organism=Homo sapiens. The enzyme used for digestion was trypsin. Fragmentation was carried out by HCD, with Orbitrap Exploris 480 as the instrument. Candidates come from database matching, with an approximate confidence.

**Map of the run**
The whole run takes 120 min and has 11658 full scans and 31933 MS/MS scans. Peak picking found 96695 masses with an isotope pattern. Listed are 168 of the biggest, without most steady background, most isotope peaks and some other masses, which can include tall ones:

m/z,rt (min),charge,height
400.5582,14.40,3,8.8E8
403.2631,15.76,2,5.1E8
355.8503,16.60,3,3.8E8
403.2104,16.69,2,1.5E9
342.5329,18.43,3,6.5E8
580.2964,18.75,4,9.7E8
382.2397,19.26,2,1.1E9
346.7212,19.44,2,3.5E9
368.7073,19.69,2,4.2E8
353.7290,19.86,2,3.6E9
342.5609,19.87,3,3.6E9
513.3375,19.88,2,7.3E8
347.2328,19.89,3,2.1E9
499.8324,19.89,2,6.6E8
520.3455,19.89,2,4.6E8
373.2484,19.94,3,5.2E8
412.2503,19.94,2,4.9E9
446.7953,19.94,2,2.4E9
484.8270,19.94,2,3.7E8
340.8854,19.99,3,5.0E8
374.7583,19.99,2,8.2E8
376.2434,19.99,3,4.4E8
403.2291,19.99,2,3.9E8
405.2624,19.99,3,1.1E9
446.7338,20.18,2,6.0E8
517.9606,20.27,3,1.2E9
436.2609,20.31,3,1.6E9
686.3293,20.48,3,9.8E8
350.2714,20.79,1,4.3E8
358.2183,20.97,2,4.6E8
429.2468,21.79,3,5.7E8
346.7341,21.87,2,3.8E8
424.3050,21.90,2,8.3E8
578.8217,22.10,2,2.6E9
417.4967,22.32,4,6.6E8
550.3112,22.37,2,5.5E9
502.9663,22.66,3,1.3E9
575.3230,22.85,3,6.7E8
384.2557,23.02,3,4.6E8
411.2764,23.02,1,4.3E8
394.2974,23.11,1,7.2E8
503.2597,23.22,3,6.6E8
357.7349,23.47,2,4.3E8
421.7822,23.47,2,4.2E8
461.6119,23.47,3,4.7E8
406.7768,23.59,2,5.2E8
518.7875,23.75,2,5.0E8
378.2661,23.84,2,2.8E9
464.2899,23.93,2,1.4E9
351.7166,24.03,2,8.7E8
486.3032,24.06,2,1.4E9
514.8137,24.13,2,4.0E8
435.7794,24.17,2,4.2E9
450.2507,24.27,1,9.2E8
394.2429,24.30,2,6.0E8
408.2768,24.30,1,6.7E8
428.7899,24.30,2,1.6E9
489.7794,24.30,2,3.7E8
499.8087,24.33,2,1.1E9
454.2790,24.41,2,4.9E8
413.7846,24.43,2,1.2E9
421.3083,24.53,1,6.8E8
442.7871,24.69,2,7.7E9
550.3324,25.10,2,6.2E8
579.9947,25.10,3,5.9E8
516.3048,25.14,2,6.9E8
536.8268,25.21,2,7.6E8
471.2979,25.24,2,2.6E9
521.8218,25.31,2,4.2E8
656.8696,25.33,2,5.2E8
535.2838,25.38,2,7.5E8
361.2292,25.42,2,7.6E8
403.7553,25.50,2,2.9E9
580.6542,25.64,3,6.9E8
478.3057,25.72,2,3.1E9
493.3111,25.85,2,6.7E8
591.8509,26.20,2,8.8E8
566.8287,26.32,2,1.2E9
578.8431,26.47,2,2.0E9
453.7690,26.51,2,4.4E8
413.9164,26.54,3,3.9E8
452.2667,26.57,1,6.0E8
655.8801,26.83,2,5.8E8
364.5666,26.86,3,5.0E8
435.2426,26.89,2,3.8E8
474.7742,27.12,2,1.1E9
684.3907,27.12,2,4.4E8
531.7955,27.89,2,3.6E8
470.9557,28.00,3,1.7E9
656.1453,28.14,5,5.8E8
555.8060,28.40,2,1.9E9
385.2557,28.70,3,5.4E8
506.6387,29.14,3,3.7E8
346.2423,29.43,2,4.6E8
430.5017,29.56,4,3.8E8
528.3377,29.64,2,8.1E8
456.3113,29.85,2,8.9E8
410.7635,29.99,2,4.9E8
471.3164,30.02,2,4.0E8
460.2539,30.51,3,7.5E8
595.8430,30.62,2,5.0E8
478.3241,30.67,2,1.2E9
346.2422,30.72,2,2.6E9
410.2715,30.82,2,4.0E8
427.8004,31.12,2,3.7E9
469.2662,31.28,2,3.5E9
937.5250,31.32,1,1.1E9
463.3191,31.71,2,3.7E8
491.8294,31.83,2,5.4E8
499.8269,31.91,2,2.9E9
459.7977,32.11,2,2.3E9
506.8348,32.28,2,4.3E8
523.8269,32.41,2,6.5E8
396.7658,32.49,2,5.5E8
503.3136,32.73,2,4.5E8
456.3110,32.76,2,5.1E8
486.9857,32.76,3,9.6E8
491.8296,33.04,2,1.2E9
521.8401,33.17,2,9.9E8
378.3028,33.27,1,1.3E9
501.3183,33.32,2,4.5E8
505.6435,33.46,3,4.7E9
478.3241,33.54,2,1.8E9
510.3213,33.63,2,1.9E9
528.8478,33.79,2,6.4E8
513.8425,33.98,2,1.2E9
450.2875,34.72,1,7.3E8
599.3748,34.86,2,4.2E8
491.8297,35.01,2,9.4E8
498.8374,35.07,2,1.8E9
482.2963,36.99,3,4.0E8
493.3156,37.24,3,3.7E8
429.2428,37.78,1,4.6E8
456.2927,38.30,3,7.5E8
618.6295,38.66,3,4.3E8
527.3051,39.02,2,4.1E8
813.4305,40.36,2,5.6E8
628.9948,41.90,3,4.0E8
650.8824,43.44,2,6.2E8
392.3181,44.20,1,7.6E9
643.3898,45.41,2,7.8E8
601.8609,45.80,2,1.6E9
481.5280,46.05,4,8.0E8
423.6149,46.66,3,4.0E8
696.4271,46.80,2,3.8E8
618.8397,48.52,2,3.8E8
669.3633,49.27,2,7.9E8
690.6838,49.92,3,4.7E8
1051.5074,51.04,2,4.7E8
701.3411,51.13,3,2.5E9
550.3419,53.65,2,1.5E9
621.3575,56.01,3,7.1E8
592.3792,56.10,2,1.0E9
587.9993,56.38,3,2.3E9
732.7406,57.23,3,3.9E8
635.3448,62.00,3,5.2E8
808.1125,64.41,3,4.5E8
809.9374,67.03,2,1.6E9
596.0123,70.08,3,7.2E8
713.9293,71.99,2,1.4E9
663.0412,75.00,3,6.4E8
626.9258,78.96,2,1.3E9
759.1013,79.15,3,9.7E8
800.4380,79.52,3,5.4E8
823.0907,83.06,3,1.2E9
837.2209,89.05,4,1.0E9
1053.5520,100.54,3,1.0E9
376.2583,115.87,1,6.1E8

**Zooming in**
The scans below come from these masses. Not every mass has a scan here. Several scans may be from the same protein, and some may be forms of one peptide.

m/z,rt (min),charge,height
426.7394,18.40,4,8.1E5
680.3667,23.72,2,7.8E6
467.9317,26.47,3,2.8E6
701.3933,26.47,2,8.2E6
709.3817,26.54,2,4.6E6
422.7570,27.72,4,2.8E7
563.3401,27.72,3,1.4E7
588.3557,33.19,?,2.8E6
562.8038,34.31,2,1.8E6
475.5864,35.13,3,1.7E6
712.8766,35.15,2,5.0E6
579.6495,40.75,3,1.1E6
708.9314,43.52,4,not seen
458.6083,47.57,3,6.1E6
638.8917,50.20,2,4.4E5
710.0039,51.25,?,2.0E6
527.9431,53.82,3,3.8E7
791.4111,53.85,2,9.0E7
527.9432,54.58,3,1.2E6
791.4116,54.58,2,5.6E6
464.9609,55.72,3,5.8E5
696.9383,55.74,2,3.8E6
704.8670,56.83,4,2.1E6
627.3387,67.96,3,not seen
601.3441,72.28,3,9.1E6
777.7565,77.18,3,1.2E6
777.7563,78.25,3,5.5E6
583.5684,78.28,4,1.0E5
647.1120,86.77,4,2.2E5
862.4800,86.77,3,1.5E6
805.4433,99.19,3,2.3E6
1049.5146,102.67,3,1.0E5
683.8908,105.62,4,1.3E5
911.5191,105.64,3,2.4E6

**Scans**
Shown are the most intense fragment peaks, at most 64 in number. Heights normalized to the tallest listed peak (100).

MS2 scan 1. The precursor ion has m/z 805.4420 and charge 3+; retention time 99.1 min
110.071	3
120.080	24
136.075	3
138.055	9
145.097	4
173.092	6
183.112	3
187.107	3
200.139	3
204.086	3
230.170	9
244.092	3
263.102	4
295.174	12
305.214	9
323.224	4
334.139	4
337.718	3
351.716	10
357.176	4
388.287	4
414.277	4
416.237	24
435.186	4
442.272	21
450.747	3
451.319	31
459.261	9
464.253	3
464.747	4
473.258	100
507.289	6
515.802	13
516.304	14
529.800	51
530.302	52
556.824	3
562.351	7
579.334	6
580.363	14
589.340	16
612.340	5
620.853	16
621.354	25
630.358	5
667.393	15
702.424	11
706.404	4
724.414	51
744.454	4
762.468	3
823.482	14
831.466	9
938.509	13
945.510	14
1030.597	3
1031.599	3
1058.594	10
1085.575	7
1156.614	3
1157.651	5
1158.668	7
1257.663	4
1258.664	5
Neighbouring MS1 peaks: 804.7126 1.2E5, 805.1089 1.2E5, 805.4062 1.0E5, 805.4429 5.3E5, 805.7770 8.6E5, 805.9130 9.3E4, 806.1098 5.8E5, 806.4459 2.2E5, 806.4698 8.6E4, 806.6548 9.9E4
Peptide: [+304.2071]-HFLENLVTAFDVGSEK[+304.2071] (secure, 99%)
Protein: Collagen alpha-1(XIV) chain (COL14A1, Q05707)
Peak labels: y1 (451.319); y2 (580.363); y3 (667.393); y4 (724.414); y5 (823.482); y6 (938.509); y7 (1085.575); y8 (1156.614); y9 (1257.663); b1 (442.272); b2 (589.340); b2^2+ (295.174); b3 (702.424); b3^2+ (351.716); b4 (831.466); b4^2+ (416.237); b5 (945.510); b5^2+ (473.258); b6 (1058.594); b6^2+ (529.800); b7 (1157.651); b7^2+ (579.334); y2-H2O (562.351); y4-H2O (706.404); b5-H2O^2+ (464.253); b5-NH3^2+ (464.747); b8-H2O^2+ (620.853); a1 (414.277); a6 (1030.597); internal TA-CO (145.097); internal TA (173.092); internal EN (244.092); internal FD (263.102); internal AFD (334.139); internal LEN (357.176); internal TAFD (435.186); immonium H (110.071); immonium F (120.080); tag ion (305.214); b6^2+ isotope (530.302); a6 isotope (1031.599); y9 isotope (1258.664)

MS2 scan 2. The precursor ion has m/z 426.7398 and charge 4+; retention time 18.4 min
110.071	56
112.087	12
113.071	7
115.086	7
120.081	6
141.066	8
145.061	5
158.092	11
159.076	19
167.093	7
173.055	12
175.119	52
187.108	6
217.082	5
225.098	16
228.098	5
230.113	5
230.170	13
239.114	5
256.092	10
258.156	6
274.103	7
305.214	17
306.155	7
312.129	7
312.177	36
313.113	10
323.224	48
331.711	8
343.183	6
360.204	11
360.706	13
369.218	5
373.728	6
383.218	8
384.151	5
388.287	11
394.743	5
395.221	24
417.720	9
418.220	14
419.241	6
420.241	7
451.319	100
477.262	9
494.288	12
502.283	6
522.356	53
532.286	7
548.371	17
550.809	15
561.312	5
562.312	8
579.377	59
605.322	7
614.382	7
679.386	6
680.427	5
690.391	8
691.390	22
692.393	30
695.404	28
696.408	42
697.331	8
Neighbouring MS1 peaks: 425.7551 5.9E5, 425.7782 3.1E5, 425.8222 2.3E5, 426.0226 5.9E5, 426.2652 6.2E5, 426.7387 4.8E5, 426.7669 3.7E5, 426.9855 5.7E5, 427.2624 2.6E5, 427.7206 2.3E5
Peptide: no confident match

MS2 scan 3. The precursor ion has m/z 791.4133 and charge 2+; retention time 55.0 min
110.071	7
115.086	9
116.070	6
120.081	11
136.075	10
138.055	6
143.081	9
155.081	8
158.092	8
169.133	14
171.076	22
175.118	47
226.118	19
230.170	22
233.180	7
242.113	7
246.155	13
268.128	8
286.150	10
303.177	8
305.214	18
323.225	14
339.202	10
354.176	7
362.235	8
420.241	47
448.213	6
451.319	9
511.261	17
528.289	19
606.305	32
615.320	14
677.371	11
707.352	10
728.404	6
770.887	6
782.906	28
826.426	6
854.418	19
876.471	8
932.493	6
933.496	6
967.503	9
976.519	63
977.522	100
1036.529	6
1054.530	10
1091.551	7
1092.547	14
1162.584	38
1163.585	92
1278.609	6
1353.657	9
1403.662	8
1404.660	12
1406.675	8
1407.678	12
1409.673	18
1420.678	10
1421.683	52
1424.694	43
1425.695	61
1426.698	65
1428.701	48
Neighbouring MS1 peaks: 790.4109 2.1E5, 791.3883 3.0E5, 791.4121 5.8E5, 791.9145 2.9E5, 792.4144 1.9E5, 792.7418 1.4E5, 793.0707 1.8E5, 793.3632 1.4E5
Peptide: [+304.2071]-N[+0.9840]AN[+0.9840]TFISPQQR (secure, 99%)
Protein: Matrix Gla protein (MGP, P08493)
Peak labels: y1 (175.118); y2 (303.177); y4 (528.289); y5 (615.320); y6 (728.404); y8 (976.519); y9 (1091.551); y10 (1162.584); b1 (420.241); b3 (606.305); b4 (707.352); b5 (854.418); b6 (967.503); b7 (1054.530); y1-NH3 (158.092); y2-NH3 (286.150); y4-NH3 (511.261); b7-H2O (1036.529); a5 (826.426); p-NH3^2+ (782.906); internal PQQ (354.176); immonium F (120.081); tag ion (305.214)

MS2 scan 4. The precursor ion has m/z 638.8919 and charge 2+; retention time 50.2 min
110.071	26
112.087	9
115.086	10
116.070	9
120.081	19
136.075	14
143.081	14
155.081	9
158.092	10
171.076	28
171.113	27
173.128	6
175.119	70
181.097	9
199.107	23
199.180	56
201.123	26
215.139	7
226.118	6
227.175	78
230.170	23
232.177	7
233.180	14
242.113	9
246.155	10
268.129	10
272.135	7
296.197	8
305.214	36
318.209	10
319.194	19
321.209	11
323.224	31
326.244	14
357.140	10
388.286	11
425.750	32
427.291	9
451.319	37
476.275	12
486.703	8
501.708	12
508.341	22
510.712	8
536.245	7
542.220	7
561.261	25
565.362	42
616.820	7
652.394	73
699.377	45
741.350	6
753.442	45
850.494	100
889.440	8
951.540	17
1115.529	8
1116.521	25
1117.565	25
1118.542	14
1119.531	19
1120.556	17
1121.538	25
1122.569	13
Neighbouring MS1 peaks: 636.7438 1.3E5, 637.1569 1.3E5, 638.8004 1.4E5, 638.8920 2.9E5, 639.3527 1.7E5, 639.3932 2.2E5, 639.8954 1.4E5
Peptide: LLVTPTSGGK[+304.2071] (secure, 99%)
Protein: Collagen alpha-1(XIV) chain (COL14A1, Q05707)
Peak labels: y1 (451.319); y2 (508.341); y3 (565.362); y4 (652.394); y5 (753.442); y6 (850.494); y6^2+ (425.750); y7 (951.540); y7^2+ (476.275); b2 (227.175); b3 (326.244); b4 (427.291); a2 (199.180); tag ion (305.214)

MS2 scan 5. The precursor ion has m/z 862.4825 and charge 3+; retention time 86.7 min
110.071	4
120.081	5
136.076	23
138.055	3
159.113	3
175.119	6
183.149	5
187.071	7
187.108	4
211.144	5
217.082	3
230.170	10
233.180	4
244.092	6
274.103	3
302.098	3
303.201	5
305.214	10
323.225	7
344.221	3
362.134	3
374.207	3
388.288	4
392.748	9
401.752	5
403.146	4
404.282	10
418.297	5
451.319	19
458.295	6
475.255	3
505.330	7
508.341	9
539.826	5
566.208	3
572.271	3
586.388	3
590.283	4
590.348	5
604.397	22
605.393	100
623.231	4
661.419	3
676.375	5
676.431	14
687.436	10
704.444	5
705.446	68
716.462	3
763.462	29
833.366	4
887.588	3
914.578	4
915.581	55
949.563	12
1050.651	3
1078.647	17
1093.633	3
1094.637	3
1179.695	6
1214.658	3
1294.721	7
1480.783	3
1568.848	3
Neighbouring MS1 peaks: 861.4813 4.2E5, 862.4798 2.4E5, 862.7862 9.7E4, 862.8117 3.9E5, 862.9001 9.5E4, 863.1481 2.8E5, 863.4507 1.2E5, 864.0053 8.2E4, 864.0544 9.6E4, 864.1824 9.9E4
Peptide: [+304.2071]-VTVTPIYTDGEGVSVSAPGK[+304.2071] (secure, 99%)
Protein: Collagen alpha-1(XIV) chain (COL14A1, Q05707)
Peak labels: y1 (451.319); y2 (508.341); y3 (605.393); y3^2+ (303.201); y4 (676.431); y5 (763.462); y7 (949.563); b1 (404.282); b2 (505.330); b3 (604.397); b4 (705.446); b6 (915.581); b7 (1078.647); b8 (1179.695); b9 (1294.721); b11 (1480.783); b3-H2O (586.388); b4-H2O (687.436); a6 (887.588); a7 (1050.651); internal VS-CO (159.113); internal PI-CO (183.149); internal GE (187.071); internal VS (187.108); internal PI (211.144); internal TD (217.082); internal GEG (244.092); internal TDG (274.103); internal DGE (302.098); internal PIY (374.207); internal TDGE (403.146); internal TPIY (475.255); internal PIYTD (590.283); immonium Y (136.076); tag ion (305.214)

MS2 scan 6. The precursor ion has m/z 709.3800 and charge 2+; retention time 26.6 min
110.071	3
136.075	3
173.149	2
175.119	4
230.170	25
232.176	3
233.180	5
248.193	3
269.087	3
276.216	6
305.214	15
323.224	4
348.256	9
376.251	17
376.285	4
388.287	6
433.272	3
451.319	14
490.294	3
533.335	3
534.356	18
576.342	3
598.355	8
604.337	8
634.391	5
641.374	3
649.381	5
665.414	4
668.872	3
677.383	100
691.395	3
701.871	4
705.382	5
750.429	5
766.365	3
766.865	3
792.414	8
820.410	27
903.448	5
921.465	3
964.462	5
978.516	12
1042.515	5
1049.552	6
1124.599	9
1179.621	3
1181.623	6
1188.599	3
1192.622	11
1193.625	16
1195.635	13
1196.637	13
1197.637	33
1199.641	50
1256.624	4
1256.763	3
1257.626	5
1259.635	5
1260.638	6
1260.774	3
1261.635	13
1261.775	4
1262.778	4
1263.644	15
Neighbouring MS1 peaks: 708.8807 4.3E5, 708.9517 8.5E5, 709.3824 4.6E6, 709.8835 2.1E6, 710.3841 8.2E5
Peptide: [+304.2071]-AGGNTDM[+15.9949]K[+304.2071] (secure, 99%)
Protein: Leiomodin-1 (LMOD1, P29536)
Peak labels: y1 (451.319); y2 (598.355); y7 (1042.515); b1 (376.251); b2 (433.272); b3 (490.294); b4 (604.337); b5 (705.382); b6 (820.410); y2-CH4SO (534.356); y3-CH4SO (649.381); y4-CH4SO (750.429); y7-CH4SO (978.516); b7-CH4SO (903.448); a1 (348.256); a4 (576.342); a6 (792.414); p-CH4SO^2+ (677.383); tag ion (305.214)

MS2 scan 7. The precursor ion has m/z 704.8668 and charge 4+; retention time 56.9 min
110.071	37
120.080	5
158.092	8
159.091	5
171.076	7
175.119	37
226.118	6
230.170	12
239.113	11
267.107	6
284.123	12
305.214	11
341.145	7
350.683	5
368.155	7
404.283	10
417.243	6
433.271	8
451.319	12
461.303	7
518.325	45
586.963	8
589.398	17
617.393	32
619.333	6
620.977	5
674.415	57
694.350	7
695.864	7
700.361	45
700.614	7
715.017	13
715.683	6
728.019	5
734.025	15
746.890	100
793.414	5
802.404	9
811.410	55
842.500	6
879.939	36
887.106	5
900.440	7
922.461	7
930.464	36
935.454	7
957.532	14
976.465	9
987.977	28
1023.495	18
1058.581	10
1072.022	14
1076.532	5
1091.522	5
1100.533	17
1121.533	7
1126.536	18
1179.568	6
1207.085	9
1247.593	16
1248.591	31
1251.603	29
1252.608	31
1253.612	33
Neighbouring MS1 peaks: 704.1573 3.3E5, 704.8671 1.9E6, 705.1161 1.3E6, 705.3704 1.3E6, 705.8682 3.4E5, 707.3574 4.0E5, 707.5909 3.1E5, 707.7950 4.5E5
Peptide: [+304.2071]-VGGVGPADTHEPLRPEAEPGELER (secure, 99%)
Protein: Myosin phosphatase Rho-interacting protein (MPRIP, Q6WCQ1)
Peak labels: y1 (175.119); y3 (417.243); y6 (700.361); y6^2+ (350.683); y8 (900.440); y10 (1126.536); y13^2+ (746.890); y14^2+ (811.410); y15^2+ (879.939); y15^3+ (586.963); y16^2+ (930.464); y17^2+ (987.977); y18^2+ (1023.495); y19^2+ (1072.022); y19^3+ (715.017); y20^2+ (1100.533); y20^3+ (734.025); y23^2+ (1207.085); b1 (404.283); b2 (461.303); b3 (518.325); b4 (617.393); b5 (674.415); b7 (842.500); b8 (957.532); b9 (1058.581); y1-NH3 (158.092); y14-H2O^2+ (802.404); y20-H2O^2+ (1091.522); a4 (589.398); p-NH3^4+ (700.614); internal GPA (226.118); internal TH (239.113); internal HE (267.107); internal PAD (284.123); internal GPAD (341.145); internal THE (368.155); immonium H (110.071); tag ion (305.214)

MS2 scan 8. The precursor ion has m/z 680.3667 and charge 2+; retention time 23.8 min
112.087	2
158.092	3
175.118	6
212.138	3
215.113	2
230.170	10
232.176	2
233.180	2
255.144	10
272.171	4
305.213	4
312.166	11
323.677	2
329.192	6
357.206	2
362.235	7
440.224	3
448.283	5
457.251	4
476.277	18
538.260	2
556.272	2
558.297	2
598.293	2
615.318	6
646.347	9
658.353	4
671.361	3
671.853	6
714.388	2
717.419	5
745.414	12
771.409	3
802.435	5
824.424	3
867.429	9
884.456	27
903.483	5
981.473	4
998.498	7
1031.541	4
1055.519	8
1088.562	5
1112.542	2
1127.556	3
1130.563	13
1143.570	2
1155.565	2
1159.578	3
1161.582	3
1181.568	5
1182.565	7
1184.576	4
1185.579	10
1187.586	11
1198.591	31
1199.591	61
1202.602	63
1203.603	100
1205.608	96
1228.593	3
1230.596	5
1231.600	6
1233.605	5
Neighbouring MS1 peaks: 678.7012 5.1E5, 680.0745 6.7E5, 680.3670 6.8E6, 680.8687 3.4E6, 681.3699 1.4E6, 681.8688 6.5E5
Peptide: [+304.2071]-GNP[+15.9949]GVGTQGPR (probable, 90%)
Protein: Collagen alpha-1(XIV) chain (COL14A1, Q05707)
Peak labels: y1 (175.118); y2 (272.171); y3 (329.192); y4 (457.251); y5 (558.297); y6 (615.318); y7 (714.388); y8 (771.409); y9 (884.456); y10 (998.498); b1 (362.235); b2 (476.277); b4 (646.347); b5 (745.414); b6 (802.435); b7 (903.483); b8 (1031.541); b9 (1088.562); y1-NH3 (158.092); y2-NH3 (255.144); y3-NH3 (312.166); y4-NH3 (440.224); y6-NH3 (598.293); y9-NH3 (867.429); y10-NH3 (981.473); a2 (448.283); a5 (717.419); p-H2O^2+ (671.361); p-NH3^2+ (671.853); internal P[+15.9949]GVGTQ (556.272); immonium R-NH3 (112.087); tag ion (305.213)

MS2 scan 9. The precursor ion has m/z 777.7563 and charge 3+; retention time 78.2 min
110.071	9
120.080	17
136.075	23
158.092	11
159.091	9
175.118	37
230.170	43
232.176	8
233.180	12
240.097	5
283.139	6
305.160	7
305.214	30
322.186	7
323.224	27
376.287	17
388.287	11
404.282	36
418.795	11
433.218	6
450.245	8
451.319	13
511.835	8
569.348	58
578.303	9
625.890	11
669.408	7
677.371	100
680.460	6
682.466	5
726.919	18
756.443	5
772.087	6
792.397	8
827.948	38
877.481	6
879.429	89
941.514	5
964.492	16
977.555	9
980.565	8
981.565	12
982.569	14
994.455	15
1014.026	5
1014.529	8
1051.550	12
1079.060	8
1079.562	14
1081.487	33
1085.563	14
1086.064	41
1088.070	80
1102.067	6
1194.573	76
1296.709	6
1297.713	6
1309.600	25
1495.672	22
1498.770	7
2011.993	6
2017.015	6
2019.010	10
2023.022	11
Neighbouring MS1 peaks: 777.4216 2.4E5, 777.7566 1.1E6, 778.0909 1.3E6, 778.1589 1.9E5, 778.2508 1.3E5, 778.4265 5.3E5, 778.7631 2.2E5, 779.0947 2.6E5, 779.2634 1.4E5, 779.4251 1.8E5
Peptide: [+304.2071]-VK[+304.2071]WDISDSDVQQFR (secure, 99%)
Protein: Collagen alpha-1(XIV) chain (COL14A1, Q05707)
Peak labels: y1 (175.118); y2 (322.186); y3 (450.245); y4 (578.303); y5 (677.371); y6 (792.397); y7 (879.429); y8 (994.455); y9 (1081.487); y10 (1194.573); y11 (1309.600); y12 (1495.672); y13^2+ (964.492); b1 (404.282); b2^2+ (418.795); b3^2+ (511.835); b4^2+ (569.348); b5^2+ (625.890); b6^2+ (669.408); b7^2+ (726.919); b9^2+ (827.948); b10^2+ (877.481); b11^2+ (941.514); y1-NH3 (158.092); y2-NH3 (305.160); y3-NH3 (433.218); a1 (376.287); p-NH3^3+ (772.087); immonium F (120.080); immonium W (159.091); tag ion (305.214)

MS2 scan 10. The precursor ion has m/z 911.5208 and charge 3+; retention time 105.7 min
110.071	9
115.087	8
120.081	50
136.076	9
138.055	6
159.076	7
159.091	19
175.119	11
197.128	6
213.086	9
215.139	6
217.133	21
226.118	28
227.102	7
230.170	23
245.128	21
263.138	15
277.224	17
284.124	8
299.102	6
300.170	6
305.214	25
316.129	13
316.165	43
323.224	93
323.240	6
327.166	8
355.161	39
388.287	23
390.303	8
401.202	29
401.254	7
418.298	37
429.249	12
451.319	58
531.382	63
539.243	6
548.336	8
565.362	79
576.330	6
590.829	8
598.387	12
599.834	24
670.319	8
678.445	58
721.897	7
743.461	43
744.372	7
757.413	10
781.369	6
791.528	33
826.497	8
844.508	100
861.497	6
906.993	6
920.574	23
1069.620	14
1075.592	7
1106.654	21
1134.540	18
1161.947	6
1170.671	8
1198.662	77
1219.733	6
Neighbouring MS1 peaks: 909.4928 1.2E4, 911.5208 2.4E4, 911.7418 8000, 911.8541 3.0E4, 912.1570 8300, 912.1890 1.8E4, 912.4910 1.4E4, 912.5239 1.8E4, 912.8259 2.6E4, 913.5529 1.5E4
Peptide: [+304.2071]-ILPDTPQEPFALWEILNK[+304.2071] (secure, 99%)
Protein: Collagen alpha-1(XIV) chain (COL14A1, Q05707)
Peak labels: y1 (451.319); y2 (565.362); y3 (678.445); y4 (791.528); y5 (920.574); y6 (1106.654); y7 (1219.733); b1 (418.298); b2 (531.382); b4 (743.461); b5 (844.508); b7 (1069.620); b8 (1198.662); y2-NH3 (548.336); b5-H2O (826.497); a1 (390.303); a8 (1170.671); internal PD (213.086); internal PF-CO (217.133); internal PQ (226.118); internal EP (227.102); internal PF (245.128); internal LW (300.170); internal WE (316.129); internal PFA (316.165); internal TPQ (327.166); internal PQE (355.161); internal PFAL (429.249); internal PDTPQ (539.243); internal PQEPFA (670.319); internal PFALWE (744.372); immonium F (120.081); immonium W (159.091); tag ion (305.214)

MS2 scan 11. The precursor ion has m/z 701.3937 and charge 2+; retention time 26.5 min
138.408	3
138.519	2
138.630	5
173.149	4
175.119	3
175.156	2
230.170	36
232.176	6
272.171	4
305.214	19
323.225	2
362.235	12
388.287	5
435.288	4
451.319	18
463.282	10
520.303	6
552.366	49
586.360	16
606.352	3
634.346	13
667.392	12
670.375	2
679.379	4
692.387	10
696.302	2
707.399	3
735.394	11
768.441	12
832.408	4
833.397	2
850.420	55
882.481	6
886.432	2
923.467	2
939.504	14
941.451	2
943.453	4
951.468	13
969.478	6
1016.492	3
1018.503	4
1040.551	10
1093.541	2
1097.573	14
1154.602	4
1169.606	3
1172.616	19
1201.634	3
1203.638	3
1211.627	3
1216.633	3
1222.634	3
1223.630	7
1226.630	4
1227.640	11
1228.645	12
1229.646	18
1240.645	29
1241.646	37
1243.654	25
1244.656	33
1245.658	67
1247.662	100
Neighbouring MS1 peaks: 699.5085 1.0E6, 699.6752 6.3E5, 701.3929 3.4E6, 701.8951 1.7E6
Peptide: [+304.2071]-GTGNTDTK[+304.2071] (secure, 99%)
Protein: Leiomodin-1 (LMOD1, P29536)
Peak labels: y1 (451.319); y2 (552.366); y3 (667.392); y4 (768.441); y5 (882.481); y6 (939.504); y7 (1040.551); b1 (362.235); b2 (463.282); b3 (520.303); b4 (634.346); b5 (735.394); b6 (850.420); b7 (951.468); b6-H2O (832.408); b6-NH3 (833.397); a2 (435.288); a4 (606.352); a5 (707.399); a7 (923.467); p-H2O^2+ (692.387); tag ion (305.214)

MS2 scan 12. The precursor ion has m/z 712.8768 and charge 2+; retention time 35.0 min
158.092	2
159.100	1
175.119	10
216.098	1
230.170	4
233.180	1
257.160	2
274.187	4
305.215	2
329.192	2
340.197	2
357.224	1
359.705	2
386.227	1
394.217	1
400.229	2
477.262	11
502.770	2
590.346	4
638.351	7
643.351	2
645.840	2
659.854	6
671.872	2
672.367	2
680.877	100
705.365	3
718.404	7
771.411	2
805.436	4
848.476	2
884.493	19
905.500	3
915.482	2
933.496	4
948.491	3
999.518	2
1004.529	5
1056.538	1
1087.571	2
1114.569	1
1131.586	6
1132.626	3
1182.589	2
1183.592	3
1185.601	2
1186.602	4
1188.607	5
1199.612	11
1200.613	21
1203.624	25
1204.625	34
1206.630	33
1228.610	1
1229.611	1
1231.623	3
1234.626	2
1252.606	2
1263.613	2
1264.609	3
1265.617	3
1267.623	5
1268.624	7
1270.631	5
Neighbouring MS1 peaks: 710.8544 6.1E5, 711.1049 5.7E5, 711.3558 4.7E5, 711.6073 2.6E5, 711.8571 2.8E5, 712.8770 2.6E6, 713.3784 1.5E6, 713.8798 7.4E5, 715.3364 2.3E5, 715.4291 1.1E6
Peptide: [+304.2071]-GDLQSQAM[+15.9949]VR (probable, 90%)
Protein: Collagen alpha-1(XIV) chain (COL14A1, Q05707)
Peak labels: y1 (175.119); y2 (274.187); y8 (948.491); b2 (477.262); b3 (590.346); b4 (718.404); b5 (805.436); b6 (933.496); b7 (1004.529); y1-NH3 (158.092); y2-NH3 (257.160); y3-CH4SO (357.224); y6-CH4SO (643.351); y7-CH4SO (771.411); y8-CH4SO (884.493); y9-CH4SO (999.518); b6-H2O (915.482); b8-CH4SO (1087.571); a6 (905.500); p-CH4SO^2+ (680.877); tag ion (305.215)

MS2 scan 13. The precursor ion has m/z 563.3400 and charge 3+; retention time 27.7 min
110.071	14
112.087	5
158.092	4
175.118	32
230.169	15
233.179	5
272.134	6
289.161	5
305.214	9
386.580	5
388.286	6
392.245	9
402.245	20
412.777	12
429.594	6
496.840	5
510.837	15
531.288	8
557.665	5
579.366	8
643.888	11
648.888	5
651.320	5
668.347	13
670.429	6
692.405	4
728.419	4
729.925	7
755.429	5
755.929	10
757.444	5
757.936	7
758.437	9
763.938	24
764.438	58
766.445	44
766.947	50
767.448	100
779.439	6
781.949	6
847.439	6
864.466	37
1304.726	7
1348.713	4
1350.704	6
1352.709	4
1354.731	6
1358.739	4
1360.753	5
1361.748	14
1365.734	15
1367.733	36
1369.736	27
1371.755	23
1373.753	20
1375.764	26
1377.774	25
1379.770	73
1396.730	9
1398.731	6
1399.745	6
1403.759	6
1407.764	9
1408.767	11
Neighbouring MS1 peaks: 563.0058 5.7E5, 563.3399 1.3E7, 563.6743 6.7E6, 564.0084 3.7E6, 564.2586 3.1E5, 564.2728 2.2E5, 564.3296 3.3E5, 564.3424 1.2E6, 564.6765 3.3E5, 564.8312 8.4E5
Peptide: [+304.2071]-SK[+304.2071]PVHELNR (secure, 99%)
Protein: Matrix Gla protein (MGP, P08493)
Peak labels: y1 (175.118); y2 (289.161); y3 (402.245); y4 (531.288); y5 (668.347); y7 (864.466); y8^2+ (648.888); b1 (392.245); b2^2+ (412.777); b4^2+ (510.837); b5^2+ (579.366); b6^2+ (643.888); b8^2+ (757.444); y1-NH3 (158.092); y2-NH3 (272.134); y5-NH3 (651.320); y7-NH3 (847.439); p-NH3^3+ (557.665); immonium H (110.071); immonium R-NH3 (112.087); tag ion (305.214)

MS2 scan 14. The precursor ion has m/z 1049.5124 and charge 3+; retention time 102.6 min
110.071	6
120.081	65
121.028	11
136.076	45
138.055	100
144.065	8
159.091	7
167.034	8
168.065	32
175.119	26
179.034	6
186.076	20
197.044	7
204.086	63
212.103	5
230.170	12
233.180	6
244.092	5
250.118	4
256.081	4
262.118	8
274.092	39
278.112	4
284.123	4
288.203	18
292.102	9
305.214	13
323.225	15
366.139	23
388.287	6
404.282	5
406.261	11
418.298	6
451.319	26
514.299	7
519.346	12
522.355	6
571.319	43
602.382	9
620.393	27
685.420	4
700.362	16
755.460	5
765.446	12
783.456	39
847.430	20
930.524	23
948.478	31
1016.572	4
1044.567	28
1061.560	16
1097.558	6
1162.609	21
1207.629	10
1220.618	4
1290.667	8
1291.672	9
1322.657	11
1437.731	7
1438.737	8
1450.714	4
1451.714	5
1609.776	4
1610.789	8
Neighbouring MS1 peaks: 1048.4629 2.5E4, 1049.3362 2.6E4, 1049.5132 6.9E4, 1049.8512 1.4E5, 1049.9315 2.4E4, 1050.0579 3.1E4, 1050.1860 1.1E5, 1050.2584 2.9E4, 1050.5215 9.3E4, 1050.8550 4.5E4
Peptide: not identified

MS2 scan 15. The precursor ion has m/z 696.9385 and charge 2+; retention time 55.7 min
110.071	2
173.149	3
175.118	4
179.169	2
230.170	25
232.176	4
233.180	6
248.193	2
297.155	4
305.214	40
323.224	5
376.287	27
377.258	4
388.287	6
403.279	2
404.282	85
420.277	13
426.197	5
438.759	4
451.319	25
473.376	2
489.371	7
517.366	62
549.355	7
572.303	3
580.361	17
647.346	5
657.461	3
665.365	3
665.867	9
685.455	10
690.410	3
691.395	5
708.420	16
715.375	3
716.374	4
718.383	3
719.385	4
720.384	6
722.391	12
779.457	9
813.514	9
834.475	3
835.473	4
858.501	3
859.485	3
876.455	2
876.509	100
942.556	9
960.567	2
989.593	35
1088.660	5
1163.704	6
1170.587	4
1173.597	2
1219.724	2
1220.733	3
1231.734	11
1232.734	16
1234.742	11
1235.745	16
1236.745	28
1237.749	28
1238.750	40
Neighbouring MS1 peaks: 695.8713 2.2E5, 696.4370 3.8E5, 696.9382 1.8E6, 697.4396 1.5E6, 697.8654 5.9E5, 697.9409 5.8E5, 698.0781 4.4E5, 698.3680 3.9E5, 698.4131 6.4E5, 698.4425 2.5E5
Peptide: [+304.2071]-VLPAQEK[+304.2071] (secure, 99%)
Protein: Leiomodin-1 (LMOD1, P29536)
Peak labels: y1 (451.319); y2 (580.361); y3 (708.420); y4 (779.457); y5 (876.509); y5^2+ (438.759); y6 (989.593); b1 (404.282); b2 (517.366); b4 (685.455); b5 (813.514); b6 (942.556); y3-H2O (690.410); y3-NH3 (691.395); y5-H2O (858.501); y5-NH3 (859.485); a1 (376.287); a2 (489.371); a4 (657.461); internal PAQ (297.155); internal PAQE (426.197); tag ion (305.214)

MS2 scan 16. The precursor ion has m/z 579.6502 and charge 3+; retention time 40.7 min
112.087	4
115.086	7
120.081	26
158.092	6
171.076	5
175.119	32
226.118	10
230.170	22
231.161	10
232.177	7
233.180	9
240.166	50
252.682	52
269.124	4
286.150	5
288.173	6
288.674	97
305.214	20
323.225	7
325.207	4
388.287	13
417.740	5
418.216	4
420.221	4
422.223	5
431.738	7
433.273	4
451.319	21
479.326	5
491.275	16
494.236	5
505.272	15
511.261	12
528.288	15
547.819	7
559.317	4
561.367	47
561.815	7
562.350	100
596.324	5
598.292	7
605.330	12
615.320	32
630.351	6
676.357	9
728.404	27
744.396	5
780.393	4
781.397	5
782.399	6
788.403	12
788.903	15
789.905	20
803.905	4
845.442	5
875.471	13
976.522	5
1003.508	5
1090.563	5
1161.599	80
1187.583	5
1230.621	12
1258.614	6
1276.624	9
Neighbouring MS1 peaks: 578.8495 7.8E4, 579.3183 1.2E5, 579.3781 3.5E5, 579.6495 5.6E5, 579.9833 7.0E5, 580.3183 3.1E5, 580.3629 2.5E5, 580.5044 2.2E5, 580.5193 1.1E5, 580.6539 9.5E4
Relative to scan 3, this peptide measures about 155.12 Da heavier. Shared peaks include scan 3's y1, y4, y5, y6 and y8.
Peptide: [+304.2071]-RN[+0.9840]ANTFISPQQR (secure, 99%)
Protein: Matrix Gla protein (MGP, P08493)
Peak labels: y1 (175.119); y4 (528.288); y5 (615.320); y6 (728.404); y7 (875.471); y8 (976.522); y9 (1090.563); y10 (1161.599); y11 (1276.624); b1^2+ (231.161); b2^2+ (288.674); b5^2+ (431.738); b6^2+ (505.272); b7^2+ (561.815); b8^2+ (605.330); y1-NH3 (158.092); y2-NH3 (286.150); y4-NH3 (511.261); y5-NH3 (598.292); y11-H2O (1258.614); b2-NH3 (559.317); b3-NH3 (630.351); b4-NH3 (744.396); b5-NH3 (845.442); b8-H2O^2+ (596.324); internal PQ (226.118); immonium R-NH3 (112.087); immonium F (120.081); tag ion (305.214)

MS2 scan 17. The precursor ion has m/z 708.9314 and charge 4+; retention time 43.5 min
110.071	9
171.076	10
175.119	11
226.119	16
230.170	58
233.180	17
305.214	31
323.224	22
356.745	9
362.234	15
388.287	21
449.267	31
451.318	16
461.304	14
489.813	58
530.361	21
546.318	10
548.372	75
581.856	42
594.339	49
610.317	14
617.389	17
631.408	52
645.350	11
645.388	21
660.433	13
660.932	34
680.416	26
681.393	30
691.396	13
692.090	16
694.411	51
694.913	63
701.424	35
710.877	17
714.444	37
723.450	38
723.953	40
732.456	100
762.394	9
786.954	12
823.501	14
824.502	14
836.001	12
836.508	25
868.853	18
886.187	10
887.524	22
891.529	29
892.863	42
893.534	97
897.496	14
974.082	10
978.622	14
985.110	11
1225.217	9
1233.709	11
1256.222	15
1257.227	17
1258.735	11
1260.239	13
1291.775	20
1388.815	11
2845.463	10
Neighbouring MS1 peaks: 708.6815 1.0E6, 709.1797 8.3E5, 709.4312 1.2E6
Peptide: [+304.2071]-GSPK[+304.2071]PSPQPSPK[+304.2071]PSPK[+304.2071] (secure, 99%)
Protein: Leiomodin-1 (LMOD1, P29536)
Peak labels: y1 (451.318); y2 (548.372); y4 (732.456); y6^2+ (631.408); y8^2+ (723.450); y10^2+ (836.001); y15^3+ (824.502); b1 (362.234); b2 (449.267); b3 (546.318); b4 (978.622); b4^2+ (489.813); b6^2+ (581.856); b8^2+ (694.411); y2-H2O (530.361); y3-H2O (617.389); y4-H2O (714.444); tag ion (305.214); b8^2+ isotope (694.913); y8^2+ isotope (723.953)

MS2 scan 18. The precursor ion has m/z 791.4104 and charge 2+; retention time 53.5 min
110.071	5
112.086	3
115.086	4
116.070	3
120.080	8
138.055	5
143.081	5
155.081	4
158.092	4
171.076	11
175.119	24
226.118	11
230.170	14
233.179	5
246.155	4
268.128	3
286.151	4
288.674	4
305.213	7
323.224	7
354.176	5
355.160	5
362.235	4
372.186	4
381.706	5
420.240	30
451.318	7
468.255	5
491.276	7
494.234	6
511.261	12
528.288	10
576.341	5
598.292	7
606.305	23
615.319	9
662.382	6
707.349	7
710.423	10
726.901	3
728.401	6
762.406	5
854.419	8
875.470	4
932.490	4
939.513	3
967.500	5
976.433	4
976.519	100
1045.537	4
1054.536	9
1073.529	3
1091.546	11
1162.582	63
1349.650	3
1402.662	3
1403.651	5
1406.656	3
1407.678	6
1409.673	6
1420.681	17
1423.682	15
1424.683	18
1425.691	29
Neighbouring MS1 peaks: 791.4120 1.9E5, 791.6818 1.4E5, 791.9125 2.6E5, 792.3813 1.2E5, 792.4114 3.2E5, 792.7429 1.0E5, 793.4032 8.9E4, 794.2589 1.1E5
Same precursor as scan 3, but 2 min earlier. The peaks in common include that scan's b7, y1, y4, y5, y6, y8, y9 and y10.
Peptide: [+304.2071]-N[+0.9840]AN[+0.9840]TFISPQQR (secure, 99%)
Protein: Matrix Gla protein (MGP, P08493)
Peak labels: y1 (175.119); y4 (528.288); y5 (615.319); y6 (728.401); y7 (875.470); y8 (976.519); y9 (1091.546); y10 (1162.582); b1 (420.240); b2 (491.276); b3 (606.305); b4 (707.349); b5 (854.419); b6 (967.500); b7 (1054.536); y1-NH3 (158.092); y2-NH3 (286.151); y4-NH3 (511.261); y5-NH3 (598.292); y9-H2O (1073.529); a6 (939.513); internal PQ (226.118); internal PQQ (354.176); immonium R-NH3 (112.086); immonium F (120.080); tag ion (305.213)

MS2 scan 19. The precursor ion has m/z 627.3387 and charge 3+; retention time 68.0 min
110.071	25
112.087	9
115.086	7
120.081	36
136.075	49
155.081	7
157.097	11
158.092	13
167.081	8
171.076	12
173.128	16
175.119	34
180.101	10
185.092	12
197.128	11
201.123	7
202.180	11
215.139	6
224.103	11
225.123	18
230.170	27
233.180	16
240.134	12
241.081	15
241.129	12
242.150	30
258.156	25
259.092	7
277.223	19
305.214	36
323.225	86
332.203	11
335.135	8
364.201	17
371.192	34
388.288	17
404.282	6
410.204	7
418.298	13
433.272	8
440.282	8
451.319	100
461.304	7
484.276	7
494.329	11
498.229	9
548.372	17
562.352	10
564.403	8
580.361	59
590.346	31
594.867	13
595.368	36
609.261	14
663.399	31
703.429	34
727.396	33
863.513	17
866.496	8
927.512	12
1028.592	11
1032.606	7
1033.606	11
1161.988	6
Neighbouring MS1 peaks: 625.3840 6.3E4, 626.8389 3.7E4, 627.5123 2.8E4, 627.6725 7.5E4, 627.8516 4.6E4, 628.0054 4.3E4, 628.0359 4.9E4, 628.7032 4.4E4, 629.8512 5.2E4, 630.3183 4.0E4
Peptide: LQEIEGPSVSIM[+15.9949]EK[+304.2071] (secure, 99%)
Protein: Collagen alpha-1(XIV) chain (COL14A1, Q05707)
Peak labels: y1 (451.319); y2 (580.361); y3 (727.396); y3^2+ (364.201); y5 (927.512); b2 (242.150); b3 (371.192); b4 (484.276); y2-H2O (562.352); y3-CH4SO (663.399); y3-CH4SO^2+ (332.203); y5-CH4SO (863.513); b2-NH3 (225.123); tag ion (305.214)

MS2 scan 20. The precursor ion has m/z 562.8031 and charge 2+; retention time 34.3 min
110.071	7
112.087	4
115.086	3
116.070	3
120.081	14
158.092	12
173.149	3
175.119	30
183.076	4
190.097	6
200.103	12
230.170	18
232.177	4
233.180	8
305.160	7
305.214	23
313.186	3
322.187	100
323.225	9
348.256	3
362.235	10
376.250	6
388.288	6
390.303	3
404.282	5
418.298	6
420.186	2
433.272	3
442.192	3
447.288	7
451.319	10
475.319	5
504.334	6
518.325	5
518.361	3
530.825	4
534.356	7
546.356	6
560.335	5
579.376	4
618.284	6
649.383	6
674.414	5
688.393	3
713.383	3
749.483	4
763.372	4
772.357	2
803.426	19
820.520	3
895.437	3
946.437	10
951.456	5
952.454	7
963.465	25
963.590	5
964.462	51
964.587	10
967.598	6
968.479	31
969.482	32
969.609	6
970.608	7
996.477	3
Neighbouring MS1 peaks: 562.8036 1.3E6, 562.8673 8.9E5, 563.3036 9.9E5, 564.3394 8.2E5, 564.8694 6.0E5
Peptide: [+304.2071]-GPTQDFR (probable, 95%)
Protein: Pregnancy zone protein (PZP, P20742)
Peak labels: y1 (175.119); y2 (322.187); y6 (763.372); b1 (362.235); b3 (560.335); b4 (688.393); b5 (803.426); y1-NH3 (158.092); y2-NH3 (305.160); y3-NH3 (420.186); internal PTQD (442.192); immonium R-NH3 (112.087); immonium F (120.081); tag ion (305.214)

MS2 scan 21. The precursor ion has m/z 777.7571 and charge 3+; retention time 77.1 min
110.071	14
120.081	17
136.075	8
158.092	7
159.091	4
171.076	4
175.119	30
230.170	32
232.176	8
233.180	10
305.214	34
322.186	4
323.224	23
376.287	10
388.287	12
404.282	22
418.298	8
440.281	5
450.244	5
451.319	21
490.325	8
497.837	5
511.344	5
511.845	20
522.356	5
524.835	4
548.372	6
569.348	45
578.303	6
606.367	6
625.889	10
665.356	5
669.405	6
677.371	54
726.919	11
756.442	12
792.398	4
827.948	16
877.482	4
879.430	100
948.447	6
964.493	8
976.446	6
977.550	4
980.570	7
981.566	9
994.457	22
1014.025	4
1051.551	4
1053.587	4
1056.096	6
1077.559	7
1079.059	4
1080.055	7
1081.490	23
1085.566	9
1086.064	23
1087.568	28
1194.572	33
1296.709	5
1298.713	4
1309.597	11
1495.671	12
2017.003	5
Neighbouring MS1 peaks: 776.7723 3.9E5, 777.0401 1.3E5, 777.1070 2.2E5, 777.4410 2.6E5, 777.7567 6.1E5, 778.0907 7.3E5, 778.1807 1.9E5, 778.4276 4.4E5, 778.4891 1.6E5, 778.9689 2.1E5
Same precursor as scan 9. Shared peaks include scan 9's y6, y7, y8, y9, y10, y11, y12 and y13^2+.
Peptide: [+304.2071]-VK[+304.2071]WDISDSDVQQFR (secure, 99%)
Protein: Collagen alpha-1(XIV) chain (COL14A1, Q05707)
Peak labels: y1 (175.119); y2 (322.186); y3 (450.244); y4 (578.303); y5 (677.371); y6 (792.398); y7 (879.430); y8 (994.457); y9 (1081.490); y10 (1194.572); y11 (1309.597); y12 (1495.671); y13^2+ (964.493); b1 (404.282); b4^2+ (569.348); b5^2+ (625.889); b6^2+ (669.405); b7^2+ (726.919); b9^2+ (827.948); b10^2+ (877.482); y1-NH3 (158.092); y8-H2O (976.446); a1 (376.287); immonium F (120.081); immonium W (159.091); tag ion (305.214)

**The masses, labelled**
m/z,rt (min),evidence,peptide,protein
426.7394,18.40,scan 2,no label,-
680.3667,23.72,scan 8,[+304.2071]-GNP[+15.9949]GVGTQGPR,COL14A1
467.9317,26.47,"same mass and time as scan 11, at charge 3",[+304.2071]-GTGNTDTK[+304.2071],LMOD1
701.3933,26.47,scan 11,[+304.2071]-GTGNTDTK[+304.2071],LMOD1
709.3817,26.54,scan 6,[+304.2071]-AGGNTDM[+15.9949]K[+304.2071],LMOD1
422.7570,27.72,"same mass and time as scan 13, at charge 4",[+304.2071]-SK[+304.2071]PVHELNR,MGP
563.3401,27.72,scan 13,[+304.2071]-SK[+304.2071]PVHELNR,MGP
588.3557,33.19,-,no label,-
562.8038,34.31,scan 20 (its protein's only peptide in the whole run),[+304.2071]-GPTQDFR,PZP (rests on one peptide)
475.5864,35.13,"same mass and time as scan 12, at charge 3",[+304.2071]-GDLQSQAM[+15.9949]VR,COL14A1
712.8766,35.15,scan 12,[+304.2071]-GDLQSQAM[+15.9949]VR,COL14A1
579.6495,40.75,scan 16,[+304.2071]-RN[+0.9840]ANTFISPQQR,MGP
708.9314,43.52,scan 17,[+304.2071]-GSPK[+304.2071]PSPQPSPK[+304.2071]PSPK[+304.2071],LMOD1
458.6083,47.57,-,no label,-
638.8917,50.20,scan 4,LLVTPTSGGK[+304.2071],COL14A1
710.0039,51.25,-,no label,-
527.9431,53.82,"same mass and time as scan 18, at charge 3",[+304.2071]-N[+0.9840]AN[+0.9840]TFISPQQR,MGP
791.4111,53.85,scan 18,[+304.2071]-N[+0.9840]AN[+0.9840]TFISPQQR,MGP
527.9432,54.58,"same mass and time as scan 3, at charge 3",[+304.2071]-N[+0.9840]AN[+0.9840]TFISPQQR,MGP
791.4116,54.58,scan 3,[+304.2071]-N[+0.9840]AN[+0.9840]TFISPQQR,MGP
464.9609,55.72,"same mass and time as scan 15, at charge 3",[+304.2071]-VLPAQEK[+304.2071],LMOD1
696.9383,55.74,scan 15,[+304.2071]-VLPAQEK[+304.2071],LMOD1
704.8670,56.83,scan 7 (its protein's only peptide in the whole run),[+304.2071]-VGGVGPADTHEPLRPEAEPGELER,MPRIP (rests on one peptide)
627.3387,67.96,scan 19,LQEIEGPSVSIM[+15.9949]EK[+304.2071],COL14A1
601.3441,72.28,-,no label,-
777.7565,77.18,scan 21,[+304.2071]-VK[+304.2071]WDISDSDVQQFR,COL14A1
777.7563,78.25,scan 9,[+304.2071]-VK[+304.2071]WDISDSDVQQFR,COL14A1
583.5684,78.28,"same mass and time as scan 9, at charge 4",[+304.2071]-VK[+304.2071]WDISDSDVQQFR,COL14A1
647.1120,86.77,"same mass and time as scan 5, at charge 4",[+304.2071]-VTVTPIYTDGEGVSVSAPGK[+304.2071],COL14A1
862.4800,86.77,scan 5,[+304.2071]-VTVTPIYTDGEGVSVSAPGK[+304.2071],COL14A1
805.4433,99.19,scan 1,[+304.2071]-HFLENLVTAFDVGSEK[+304.2071],COL14A1
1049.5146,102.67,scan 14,no label,-
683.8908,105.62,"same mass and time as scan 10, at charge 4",[+304.2071]-ILPDTPQEPFALWEILNK[+304.2071],COL14A1
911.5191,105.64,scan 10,[+304.2071]-ILPDTPQEPFALWEILNK[+304.2071],COL14A1

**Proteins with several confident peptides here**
- Scans 1, 4, 5, 8, 9, 10, 12, 19 and 21: 8 peptides of Collagen alpha-1(XIV) chain (COL14A1, Q05707). These scans cover residues 62-71, 179-194, 753-766, 806-825, 991-1004, 1294-1311, 1608-1617 and 1702-1712 of its 1796 residues.
- Scans 3, 13, 16 and 18: 3 peptides of Matrix Gla protein (MGP, P08493). These scans cover residues 38-49 and 62-70 of its 103 residues.
- Scans 6, 11, 15 and 17: 4 peptides of Leiomodin-1 (LMOD1, P29536). These scans cover residues 242-249, 258-265, 507-522 and 566-572 of its 600 residues.